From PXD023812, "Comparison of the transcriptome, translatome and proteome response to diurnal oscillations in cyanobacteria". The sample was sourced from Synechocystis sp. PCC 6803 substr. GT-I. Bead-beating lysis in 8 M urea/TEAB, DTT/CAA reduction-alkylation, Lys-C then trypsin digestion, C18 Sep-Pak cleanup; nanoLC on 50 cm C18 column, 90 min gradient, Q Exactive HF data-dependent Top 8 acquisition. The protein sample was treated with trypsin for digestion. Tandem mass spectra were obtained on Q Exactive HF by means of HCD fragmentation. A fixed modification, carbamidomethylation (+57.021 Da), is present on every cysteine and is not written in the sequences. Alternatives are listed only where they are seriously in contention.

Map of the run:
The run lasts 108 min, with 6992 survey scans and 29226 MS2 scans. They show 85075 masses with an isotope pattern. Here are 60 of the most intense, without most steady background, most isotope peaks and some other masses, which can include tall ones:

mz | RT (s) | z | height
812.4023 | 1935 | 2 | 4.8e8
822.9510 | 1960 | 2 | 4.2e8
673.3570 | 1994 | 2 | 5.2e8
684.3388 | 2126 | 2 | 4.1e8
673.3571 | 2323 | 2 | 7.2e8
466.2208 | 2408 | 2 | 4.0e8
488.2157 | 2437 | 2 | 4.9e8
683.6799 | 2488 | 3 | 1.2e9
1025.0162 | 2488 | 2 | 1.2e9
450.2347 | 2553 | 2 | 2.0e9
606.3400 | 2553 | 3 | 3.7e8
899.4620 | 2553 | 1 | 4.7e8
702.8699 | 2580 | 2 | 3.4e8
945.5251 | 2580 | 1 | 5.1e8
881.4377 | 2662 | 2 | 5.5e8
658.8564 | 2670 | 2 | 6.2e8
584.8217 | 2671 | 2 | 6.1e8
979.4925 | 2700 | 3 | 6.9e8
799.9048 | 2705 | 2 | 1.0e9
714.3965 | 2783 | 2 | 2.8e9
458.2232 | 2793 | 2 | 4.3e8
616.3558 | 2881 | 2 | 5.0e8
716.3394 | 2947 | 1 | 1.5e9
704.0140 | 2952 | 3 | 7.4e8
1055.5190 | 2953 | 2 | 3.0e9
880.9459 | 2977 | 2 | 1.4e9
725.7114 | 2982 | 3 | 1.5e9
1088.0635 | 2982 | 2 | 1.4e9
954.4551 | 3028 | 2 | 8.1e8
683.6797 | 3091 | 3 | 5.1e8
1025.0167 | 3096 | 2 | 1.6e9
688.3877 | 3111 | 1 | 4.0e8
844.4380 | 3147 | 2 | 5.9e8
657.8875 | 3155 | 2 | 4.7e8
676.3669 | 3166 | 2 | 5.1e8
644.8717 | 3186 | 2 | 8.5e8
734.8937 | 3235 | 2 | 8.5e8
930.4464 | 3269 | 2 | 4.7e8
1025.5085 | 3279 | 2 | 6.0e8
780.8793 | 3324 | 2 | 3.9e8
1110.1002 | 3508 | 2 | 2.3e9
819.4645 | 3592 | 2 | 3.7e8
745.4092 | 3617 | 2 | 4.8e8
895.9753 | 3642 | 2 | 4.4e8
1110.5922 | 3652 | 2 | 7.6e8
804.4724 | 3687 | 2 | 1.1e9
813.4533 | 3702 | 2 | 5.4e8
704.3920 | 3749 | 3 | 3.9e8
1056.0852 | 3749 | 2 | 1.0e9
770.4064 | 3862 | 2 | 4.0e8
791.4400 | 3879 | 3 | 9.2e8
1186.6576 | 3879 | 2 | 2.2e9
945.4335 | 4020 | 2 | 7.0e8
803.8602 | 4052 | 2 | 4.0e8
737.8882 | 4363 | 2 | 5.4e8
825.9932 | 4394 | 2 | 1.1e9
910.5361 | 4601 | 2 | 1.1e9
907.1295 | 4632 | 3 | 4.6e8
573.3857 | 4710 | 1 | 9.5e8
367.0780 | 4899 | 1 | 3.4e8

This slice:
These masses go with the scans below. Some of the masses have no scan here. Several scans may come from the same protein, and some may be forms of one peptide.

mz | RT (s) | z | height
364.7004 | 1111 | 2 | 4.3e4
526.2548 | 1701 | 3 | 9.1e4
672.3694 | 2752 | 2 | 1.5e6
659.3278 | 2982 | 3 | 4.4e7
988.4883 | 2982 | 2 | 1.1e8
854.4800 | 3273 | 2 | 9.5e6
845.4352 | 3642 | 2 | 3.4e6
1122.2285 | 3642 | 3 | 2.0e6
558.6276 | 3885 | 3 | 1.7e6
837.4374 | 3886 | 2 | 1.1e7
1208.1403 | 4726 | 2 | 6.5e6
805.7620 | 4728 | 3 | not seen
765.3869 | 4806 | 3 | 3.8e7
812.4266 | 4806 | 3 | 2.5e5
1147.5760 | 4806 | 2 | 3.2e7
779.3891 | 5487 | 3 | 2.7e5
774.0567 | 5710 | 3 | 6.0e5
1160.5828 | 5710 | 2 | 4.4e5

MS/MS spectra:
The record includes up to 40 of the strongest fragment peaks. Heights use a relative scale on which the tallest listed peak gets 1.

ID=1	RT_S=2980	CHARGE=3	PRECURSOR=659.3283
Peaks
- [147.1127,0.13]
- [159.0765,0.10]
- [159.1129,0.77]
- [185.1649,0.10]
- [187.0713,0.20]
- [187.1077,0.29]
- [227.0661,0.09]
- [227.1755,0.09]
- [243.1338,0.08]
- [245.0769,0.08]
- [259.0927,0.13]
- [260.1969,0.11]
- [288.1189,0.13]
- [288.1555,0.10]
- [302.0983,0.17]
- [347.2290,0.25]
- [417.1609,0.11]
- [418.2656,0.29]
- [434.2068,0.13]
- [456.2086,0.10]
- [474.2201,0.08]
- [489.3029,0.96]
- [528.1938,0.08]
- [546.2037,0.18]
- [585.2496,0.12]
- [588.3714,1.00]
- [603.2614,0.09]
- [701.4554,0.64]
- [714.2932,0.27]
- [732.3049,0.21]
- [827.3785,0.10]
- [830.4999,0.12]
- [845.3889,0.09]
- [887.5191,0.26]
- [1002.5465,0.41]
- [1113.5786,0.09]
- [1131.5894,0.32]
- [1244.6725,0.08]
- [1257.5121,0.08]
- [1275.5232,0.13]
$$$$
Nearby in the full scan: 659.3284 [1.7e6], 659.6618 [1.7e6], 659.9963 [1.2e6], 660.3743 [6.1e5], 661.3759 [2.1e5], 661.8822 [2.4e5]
Best candidate: SVTGEEEIEDGELVAASIK
Reliability: 0.99
Source protein: Transcription regulator LexA (lexA, P73722)
Matched peaks:
588.37,y6
489.30,y5
159.11,a2
701.46,y7
1002.55,y10
1131.59,y11
187.11,b2
418.27,y4
714.29,b7-H2O
887.52,y9
347.23,y3
732.30,b7
187.07,int GE
302.10,int EDG
259.09,int EE
288.12,int TGE
1275.52,b12
147.11,y1
830.50,y8
585.25,b6-H2O
260.20,y2
417.16,int TGEE
456.21,b5-H2O
827.38,b8-H2O
159.08,int TG
288.16,b3
227.07,int ED-H2O
1113.58,y11-H2O
845.39,b8
603.26,b6
1244.67,y12
243.13,int EI
245.08,int ED
1257.51,b12-H2O
474.22,b5

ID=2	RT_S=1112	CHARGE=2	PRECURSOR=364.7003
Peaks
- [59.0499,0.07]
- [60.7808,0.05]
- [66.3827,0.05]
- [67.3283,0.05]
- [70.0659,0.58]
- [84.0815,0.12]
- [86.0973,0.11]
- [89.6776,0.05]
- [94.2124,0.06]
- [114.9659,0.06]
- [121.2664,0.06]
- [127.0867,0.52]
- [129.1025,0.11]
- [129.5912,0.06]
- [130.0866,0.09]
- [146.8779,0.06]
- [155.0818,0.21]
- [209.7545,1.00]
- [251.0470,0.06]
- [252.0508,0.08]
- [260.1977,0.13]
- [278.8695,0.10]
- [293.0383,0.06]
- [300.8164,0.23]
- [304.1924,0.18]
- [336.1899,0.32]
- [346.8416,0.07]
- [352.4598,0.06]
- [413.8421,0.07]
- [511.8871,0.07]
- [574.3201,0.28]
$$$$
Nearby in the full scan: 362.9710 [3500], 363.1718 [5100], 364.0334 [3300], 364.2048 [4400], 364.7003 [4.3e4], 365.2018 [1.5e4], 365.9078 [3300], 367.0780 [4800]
Best candidate: GPGQELK
Reliability: 0.95
Source protein: Transcription regulator LexA (lexA, P73722)
Matched peaks:
70.07,immonium P
127.09,a2
336.19,y6^2
574.32,y5
155.08,b2
260.20,y2
84.08,immonium K-NH3
129.10,y1-H2O
86.10,immonium L/I
130.09,y1-NH3

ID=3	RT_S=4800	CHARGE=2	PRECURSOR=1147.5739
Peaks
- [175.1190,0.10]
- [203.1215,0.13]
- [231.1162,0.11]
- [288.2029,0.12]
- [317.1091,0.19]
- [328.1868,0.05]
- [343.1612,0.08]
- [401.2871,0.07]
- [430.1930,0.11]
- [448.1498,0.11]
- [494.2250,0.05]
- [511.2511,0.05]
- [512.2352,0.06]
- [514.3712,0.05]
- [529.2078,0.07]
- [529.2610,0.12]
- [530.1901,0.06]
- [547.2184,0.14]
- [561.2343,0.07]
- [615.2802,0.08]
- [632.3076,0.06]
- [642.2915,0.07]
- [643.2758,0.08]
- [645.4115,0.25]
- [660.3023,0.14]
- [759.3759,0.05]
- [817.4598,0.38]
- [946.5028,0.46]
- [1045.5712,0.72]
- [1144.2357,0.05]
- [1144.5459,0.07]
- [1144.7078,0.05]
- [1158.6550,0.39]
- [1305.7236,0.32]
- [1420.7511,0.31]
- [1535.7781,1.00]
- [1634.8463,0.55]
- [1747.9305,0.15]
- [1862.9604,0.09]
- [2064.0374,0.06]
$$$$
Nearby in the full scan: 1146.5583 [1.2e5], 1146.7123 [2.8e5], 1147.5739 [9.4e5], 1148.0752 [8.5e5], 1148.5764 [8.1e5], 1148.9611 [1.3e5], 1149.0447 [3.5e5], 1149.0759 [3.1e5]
Best candidate: VMSNDLVDDFIVEGDMLILR
Reliability: 0.99
Source protein: Transcription regulator LexA (lexA, P73722)
Matched peaks:
1535.78,y13
1045.57,y9
1634.85,y14
946.50,y8
1158.66,y10
817.46,y7
1305.72,y11
1420.75,y12
645.41,y5
317.11,int SND
1747.93,y15
660.30,b6
547.22,b5
203.12,a2
288.20,y2
448.15,int MSND
231.12,b2
430.19,int SNDL
175.12,y1
1862.96,y16
643.28,b6-NH3
343.16,int NDL
401.29,y3
642.29,b6-H2O
529.21,b5-H2O
2064.04,y18
632.31,a6
530.19,b5-NH3
514.37,y4
328.19,int DLV
759.38,b7

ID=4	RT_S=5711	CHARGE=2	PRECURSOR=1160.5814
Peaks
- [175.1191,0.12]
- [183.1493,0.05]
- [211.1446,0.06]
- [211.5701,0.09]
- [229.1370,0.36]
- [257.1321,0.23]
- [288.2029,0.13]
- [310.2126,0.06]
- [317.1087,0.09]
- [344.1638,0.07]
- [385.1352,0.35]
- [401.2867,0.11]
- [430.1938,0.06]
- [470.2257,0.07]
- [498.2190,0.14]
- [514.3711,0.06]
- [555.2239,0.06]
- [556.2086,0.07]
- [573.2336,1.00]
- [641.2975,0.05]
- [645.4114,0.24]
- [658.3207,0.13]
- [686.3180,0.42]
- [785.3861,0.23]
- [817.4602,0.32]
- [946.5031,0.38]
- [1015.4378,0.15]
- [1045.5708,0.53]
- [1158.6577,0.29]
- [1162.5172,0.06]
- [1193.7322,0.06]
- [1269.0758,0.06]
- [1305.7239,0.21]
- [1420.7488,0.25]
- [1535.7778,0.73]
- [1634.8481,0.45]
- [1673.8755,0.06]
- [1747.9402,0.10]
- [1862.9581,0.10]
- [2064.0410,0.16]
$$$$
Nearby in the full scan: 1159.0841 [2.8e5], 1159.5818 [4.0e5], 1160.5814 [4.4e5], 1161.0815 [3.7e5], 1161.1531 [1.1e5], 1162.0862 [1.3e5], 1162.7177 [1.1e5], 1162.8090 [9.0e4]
Against scan 3, this peptide measures about 26.01 Da heavier. Recurring here: scan 3's y10, y11, y12, y13, y14, y15, y16 and y18. Moved by the same mass: scan 3's b2 to 257.13, b5 to 573.23, b6 to 686.32, b7 to 785.39.
Best candidate: [+26.0157]-VMSNDLVDDFIVEGDMLILR
Reliability: 0.80
Source protein: Transcription regulator LexA (lexA, P73722), if the peptide is right
Matched peaks:
573.23,b5
1535.78,y13
1045.57,y9
1634.85,y14
686.32,b6
946.50,y8
229.14,a2
817.46,y7
1158.66,y10
1420.75,y12
645.41,y5
257.13,b2
785.39,b7
1305.72,y11
2064.04,y18
1015.44,b9
658.32,a6
288.20,y2
175.12,y1
401.29,y3
1747.94,y15
1862.96,y16
317.11,int SND
344.16,b3
556.21,b5-NH3
430.19,int SNDL
555.22,b5-H2O
514.37,y4
1162.52,b10

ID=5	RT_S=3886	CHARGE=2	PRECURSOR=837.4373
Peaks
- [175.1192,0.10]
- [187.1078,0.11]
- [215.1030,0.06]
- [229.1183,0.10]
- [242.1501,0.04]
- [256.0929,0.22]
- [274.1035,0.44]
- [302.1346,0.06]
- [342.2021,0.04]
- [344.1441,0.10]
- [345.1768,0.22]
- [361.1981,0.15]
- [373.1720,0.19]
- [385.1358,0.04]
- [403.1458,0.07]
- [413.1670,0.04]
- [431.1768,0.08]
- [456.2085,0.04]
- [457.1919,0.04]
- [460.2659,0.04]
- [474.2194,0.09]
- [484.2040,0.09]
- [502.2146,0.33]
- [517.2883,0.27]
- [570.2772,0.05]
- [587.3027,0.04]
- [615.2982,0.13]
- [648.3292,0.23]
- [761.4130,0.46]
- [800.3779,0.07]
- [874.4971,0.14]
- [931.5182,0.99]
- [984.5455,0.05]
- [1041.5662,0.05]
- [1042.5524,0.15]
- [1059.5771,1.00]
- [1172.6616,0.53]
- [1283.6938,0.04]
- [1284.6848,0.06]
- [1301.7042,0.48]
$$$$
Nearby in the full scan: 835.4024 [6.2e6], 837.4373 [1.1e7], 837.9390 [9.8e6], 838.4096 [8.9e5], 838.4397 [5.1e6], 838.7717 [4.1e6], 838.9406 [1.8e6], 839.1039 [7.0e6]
Best candidate: ASDVEIQGILMGVWR
Reliability: 0.99
Source protein: Transcription regulator LexA (lexA, P73722)
Matched peaks:
1059.58,y9
931.52,y8
1172.66,y10
1301.70,y11
761.41,y6
274.10,b3
502.21,b5
517.29,y4
648.33,y5
345.18,a4
256.09,b3-H2O
373.17,b4
361.20,y2
1042.55,y9-NH3
874.50,y7
615.30,b6
187.11,int DV-CO
175.12,y1
344.14,int DVE
229.12,int VE
484.20,b5-H2O
474.22,a5
431.18,int SDVE
800.38,b8
1284.68,y11-NH3
302.13,int SDV
215.10,int DV
242.15,int IQ
460.27,y3
342.20,int VEI
587.30,a6
1283.69,y11-H2O

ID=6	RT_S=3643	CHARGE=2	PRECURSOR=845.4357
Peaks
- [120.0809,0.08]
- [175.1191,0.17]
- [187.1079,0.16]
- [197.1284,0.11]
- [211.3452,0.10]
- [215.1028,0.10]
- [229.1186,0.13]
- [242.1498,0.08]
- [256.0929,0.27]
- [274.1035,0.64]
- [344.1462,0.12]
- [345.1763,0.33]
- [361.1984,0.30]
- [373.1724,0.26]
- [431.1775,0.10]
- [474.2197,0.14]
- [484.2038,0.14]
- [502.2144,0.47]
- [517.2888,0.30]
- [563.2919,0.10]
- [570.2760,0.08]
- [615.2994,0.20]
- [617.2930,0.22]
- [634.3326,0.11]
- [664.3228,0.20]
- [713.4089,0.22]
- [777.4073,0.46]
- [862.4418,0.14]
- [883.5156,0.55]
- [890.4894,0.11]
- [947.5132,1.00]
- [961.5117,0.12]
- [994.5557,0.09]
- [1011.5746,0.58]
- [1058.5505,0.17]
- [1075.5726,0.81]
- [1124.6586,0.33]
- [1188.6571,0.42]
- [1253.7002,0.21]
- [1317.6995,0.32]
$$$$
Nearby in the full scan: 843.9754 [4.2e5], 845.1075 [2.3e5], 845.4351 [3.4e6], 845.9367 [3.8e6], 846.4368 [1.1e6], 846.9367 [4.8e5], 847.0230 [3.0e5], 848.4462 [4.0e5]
Against scan 5, this peptide measures about 16.00 Da heavier. The peaks in common include that scan's b3, b4, b5, b6, y1, y2 and y4. Moved by the same mass: scan 5's y5 to 664.32, y6 to 777.41, y7 to 890.49, y8 to 947.51, y9 to 1075.57.
Best candidate: ASDVEIQGILM[+15.9949]GVWR
Reliability: 0.99
Source protein: Transcription regulator LexA (lexA, P73722)
Matched peaks:
947.51,y8
1075.57,y9
274.10,b3
1011.57,y9-CH4SO
883.52,y8-CH4SO
502.21,b5
777.41,y6
1188.66,y10
345.18,a4
1124.66,y10-CH4SO
1317.70,y11
361.20,y2
517.29,y4
256.09,b3-H2O
373.17,b4
713.41,y6-CH4SO
1253.70,y11-CH4SO
615.30,b6
664.32,y5
175.12,y1
1058.55,y9-NH3
187.11,int DV-CO
474.22,a5
484.20,b5-H2O
229.12,int VE
344.15,int DVE
890.49,y7
431.18,int SDVE
215.10,int DV
242.15,int IQ

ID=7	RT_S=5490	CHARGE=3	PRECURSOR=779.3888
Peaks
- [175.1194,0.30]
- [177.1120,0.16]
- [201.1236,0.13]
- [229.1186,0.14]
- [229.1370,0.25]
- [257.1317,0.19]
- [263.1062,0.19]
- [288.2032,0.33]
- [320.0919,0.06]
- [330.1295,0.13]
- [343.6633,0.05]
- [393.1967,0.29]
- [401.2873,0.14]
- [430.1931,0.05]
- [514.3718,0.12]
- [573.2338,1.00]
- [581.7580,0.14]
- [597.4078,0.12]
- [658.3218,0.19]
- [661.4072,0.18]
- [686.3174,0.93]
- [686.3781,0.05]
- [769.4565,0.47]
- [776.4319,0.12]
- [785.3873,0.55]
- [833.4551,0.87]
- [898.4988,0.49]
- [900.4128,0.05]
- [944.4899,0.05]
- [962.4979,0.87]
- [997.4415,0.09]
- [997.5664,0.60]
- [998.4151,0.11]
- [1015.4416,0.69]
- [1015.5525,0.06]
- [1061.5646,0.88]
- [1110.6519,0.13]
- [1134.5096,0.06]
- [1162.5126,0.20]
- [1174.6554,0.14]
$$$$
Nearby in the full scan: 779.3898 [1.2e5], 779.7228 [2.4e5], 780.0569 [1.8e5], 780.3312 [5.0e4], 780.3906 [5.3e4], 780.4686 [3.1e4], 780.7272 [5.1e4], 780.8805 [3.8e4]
Relative to scan 3, this peptide measures about 42.01 Da heavier. Shared peaks include that scan's y1, y2, y3 and y4.
Best candidate: [+26.0157]-VMSNDLVDDFIVEGDM[+15.9949]LILR
Reliability: 0.80
Source protein: Transcription regulator LexA (lexA, P73722), if the peptide is right
Matched peaks:
573.23,b5
686.32,b6
1061.56,y9
962.50,y8
833.46,y7
1015.44,b9
997.57,y9-CH4SO
785.39,b7
898.50,y8-CH4SO
769.46,y7-CH4SO
288.20,y2
175.12,y1
229.14,a2
1162.51,b10
658.32,a6
257.13,b2
661.41,y5
1174.66,y10
229.12,int DL
401.29,y3
330.13,int VDD
1110.65,y10-CH4SO
201.12,int DL-CO
776.43,y6
597.41,y5-CH4SO
514.37,y4
998.42,b9-NH3
1134.51,a10
320.09,int GDM[+15.9949]
430.19,int SNDL
900.41,b8
944.49,y8-H2O

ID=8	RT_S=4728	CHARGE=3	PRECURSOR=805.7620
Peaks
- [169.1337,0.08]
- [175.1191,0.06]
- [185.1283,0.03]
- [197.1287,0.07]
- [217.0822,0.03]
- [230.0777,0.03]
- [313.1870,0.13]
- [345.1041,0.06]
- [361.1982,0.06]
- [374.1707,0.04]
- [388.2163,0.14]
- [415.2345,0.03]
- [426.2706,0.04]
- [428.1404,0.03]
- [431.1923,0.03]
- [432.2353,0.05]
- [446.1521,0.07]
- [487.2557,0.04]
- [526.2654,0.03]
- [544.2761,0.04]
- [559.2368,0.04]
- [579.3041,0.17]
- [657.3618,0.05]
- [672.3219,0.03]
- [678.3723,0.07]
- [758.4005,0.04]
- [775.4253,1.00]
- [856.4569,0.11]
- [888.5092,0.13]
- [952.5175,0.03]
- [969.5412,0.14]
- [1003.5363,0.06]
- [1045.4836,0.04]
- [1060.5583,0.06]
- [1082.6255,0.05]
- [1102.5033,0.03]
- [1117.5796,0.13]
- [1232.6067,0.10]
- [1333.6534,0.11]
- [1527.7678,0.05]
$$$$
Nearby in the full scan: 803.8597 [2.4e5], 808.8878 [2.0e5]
Best candidate: IAQLGPFELLTDGGDIPVFAWR
Reliability: 0.99
Source protein: Glutamate decarboxylase (gad, P73043)
Matched peaks:
775.43,y6
579.30,y4
388.22,y6^2
969.54,b9
1117.58,y10
313.19,b3
888.51,y7
1333.65,y12
856.46,b8
1232.61,y11
169.13,int PV-CO
197.13,int PV
678.37,y5
175.12,y1
1060.56,y9
1003.54,y8
345.10,int DGGD
361.20,y2
432.24,y3
1527.77,b15
1082.63,b10
758.40,y6-NH3
487.26,int PFEL
426.27,b4
374.17,int PFE
952.52,b9-NH3
185.13,b2
415.23,int LGPF
217.08,int TD
230.08,int DGG
431.19,int GPFE

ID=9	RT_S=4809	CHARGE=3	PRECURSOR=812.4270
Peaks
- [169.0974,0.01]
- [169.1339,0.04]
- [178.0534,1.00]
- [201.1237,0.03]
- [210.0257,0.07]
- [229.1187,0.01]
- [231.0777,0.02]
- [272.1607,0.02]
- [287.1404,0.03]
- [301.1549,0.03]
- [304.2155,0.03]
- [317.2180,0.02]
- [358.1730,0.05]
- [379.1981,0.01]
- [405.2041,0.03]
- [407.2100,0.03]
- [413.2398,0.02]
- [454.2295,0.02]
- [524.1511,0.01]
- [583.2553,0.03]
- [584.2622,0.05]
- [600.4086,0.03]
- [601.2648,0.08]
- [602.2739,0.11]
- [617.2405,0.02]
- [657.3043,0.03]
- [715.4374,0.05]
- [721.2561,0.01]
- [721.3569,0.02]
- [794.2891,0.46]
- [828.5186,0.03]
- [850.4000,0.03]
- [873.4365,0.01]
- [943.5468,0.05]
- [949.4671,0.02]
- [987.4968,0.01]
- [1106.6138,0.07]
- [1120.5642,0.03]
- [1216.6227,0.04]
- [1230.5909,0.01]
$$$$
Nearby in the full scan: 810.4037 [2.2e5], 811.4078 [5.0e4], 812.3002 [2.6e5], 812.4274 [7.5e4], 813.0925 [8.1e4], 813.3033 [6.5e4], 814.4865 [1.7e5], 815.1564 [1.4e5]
Best candidate: LMTDLGLEEIDVYDIDGLLGLK
Reliability: 0.90
Source protein: Polyphosphate kinase (ppk, Q55898)
Matched peaks:
1106.61,y10
943.55,y9
715.44,y7
600.41,y6
828.52,y8
317.22,y3
1230.59,b11
873.44,b8

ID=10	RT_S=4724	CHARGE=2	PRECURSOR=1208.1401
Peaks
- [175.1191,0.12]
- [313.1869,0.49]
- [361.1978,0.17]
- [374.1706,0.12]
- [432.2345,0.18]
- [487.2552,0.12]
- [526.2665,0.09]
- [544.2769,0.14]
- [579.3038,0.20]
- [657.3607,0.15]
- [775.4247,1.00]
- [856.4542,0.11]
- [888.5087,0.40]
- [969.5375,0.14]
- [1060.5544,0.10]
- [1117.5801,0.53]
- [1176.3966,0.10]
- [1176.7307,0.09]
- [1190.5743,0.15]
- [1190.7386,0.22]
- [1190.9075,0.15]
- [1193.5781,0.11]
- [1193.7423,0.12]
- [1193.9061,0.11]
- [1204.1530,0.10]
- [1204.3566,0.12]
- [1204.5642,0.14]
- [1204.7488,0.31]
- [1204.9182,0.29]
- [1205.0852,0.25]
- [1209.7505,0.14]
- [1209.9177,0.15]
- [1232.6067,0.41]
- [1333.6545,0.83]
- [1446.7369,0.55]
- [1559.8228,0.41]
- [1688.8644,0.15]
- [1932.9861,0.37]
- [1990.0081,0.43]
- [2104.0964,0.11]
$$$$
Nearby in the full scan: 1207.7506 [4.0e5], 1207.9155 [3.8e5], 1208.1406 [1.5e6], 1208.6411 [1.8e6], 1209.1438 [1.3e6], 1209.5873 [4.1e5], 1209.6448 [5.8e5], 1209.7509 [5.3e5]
Same neutral mass as scan 8, in a different charge state and at about the same time. Shared peaks include scan 8's y3, y4, y6, y7, y9, y10, y11 and y12.
Best candidate: IAQLGPFELLTDGGDIPVFAWR
Reliability: 0.99
Source protein: Glutamate decarboxylase (gad, P73043)
Matched peaks:
775.42,y6
1333.65,y12
1446.74,y13
1117.58,y10
313.19,b3
1990.01,y18
1559.82,y14
1232.61,y11
888.51,y7
1932.99,y17
579.30,y4
432.23,y3
361.20,y2
1688.86,y15
969.54,b9
374.17,int PFE
487.26,int PFEL
175.12,y1
856.45,b8
1060.55,y9

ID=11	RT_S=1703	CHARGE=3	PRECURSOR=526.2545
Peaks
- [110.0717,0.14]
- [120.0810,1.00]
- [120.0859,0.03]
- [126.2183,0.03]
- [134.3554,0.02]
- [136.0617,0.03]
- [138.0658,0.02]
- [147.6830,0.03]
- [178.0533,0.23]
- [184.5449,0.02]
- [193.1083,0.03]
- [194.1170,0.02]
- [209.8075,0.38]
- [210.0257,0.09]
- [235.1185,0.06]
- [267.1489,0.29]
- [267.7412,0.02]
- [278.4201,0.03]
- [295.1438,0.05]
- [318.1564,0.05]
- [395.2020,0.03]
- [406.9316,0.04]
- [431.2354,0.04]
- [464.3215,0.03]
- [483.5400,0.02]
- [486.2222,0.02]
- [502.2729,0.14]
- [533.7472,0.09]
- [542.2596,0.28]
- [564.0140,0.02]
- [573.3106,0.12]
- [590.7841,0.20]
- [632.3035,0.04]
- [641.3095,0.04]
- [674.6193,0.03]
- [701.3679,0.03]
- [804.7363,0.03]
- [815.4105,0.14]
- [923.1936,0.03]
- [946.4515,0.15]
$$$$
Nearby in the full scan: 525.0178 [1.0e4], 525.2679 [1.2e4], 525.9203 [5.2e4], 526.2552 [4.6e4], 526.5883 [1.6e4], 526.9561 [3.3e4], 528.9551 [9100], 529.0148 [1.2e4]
Best candidate: FFTPHMNQAAQQR via the M+1 peak
Reliability: 0.99
Source protein: Regulatory components of sensory transduction system (slr1305, P72843)
Matched peaks:
120.08,immonium F
267.15,a2
542.26,y9^2
590.78,y10^2
946.45,y8
815.41,y7
502.27,y4
110.07,immonium H
573.31,y5
533.75,y9-NH3^2
235.12,int PH
295.14,b2
431.24,y3
641.31,y11^2
632.30,y11-H2O^2
701.37,y6

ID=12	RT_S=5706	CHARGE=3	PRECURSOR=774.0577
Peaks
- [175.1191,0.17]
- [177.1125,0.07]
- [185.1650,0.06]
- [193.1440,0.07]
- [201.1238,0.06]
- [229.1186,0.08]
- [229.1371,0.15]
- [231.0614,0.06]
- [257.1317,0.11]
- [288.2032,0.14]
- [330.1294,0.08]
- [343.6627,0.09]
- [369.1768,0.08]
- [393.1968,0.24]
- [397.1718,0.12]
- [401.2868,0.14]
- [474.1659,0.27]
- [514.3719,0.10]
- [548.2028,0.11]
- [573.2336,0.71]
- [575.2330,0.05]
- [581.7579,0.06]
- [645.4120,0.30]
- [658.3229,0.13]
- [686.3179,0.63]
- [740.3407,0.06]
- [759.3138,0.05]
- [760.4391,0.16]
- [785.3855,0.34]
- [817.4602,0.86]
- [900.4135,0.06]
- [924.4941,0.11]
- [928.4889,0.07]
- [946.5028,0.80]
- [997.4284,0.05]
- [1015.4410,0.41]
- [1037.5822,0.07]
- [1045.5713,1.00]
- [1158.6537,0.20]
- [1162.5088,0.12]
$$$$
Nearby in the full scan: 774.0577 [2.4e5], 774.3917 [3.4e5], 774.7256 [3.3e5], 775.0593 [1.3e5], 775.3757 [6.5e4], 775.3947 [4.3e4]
Compared with scan 3, this peptide measures about 26.02 Da heavier. The peaks in common include that scan's y2, y3, y4, y5, y7, y8, y9 and y10. Shifted by that mass: scan 3's b2 to 257.13, b5 to 573.23, b6 to 686.32, b7 to 785.39.
Best candidate: [+26.0157]-VMSNDLVDDFIVEGDMLILR
Reliability: 0.85
Source protein: Transcription regulator LexA (lexA, P73722)
Matched peaks:
1045.57,y9
817.46,y7
946.50,y8
573.23,b5
686.32,b6
1015.44,b9
785.39,b7
645.41,y5
1158.65,y10
175.12,y1
760.44,y6
229.14,a2
288.20,y2
401.29,y3
658.32,a6
1162.51,b10
257.13,b2
514.37,y4
330.13,int VDD
229.12,int DL
928.49,y8-H2O
900.41,b8
231.06,int DD
201.12,int DL-CO
997.43,b9-H2O

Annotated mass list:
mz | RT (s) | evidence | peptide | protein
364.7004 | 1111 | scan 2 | GPGQELK | lexA
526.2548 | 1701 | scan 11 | FFTPHMNQAAQQR via the M+1 peak | Regulatory components of sensory transduction system (P72843)
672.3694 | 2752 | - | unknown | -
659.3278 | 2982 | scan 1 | SVTGEEEIEDGELVAASIK | lexA
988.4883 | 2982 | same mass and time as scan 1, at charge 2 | SVTGEEEIEDGELVAASIK | lexA
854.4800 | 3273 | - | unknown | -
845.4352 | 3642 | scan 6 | ASDVEIQGILM[+15.9949]GVWR | lexA
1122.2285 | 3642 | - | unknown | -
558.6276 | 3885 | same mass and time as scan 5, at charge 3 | ASDVEIQGILMGVWR | lexA
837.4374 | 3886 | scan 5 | ASDVEIQGILMGVWR | lexA
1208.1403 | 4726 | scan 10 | IAQLGPFELLTDGGDIPVFAWR | gad
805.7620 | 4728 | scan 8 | IAQLGPFELLTDGGDIPVFAWR | gad
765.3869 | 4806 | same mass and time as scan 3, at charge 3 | VMSNDLVDDFIVEGDMLILR | lexA
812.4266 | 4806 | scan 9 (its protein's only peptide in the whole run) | LMTDLGLEEIDVYDIDGLLGLK | ppk (rests on one peptide)
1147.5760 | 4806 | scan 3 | VMSNDLVDDFIVEGDMLILR | lexA
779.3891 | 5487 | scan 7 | [+26.0157]-VMSNDLVDDFIVEGDM[+15.9949]LILR (uncertain) | lexA, if the peptide is right
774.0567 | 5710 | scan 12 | [+26.0157]-VMSNDLVDDFIVEGDMLILR | lexA
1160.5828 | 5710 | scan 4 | [+26.0157]-VMSNDLVDDFIVEGDMLILR (uncertain) | lexA, if the peptide is right

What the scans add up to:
- Scans 1, 2, 3, 5, 6 and 12: 4 peptides of Transcription regulator LexA (lexA, P73722). These scans cover residues 114-152 and 177-198 of its 203 residues. Scans 4 and 7 may belong here too.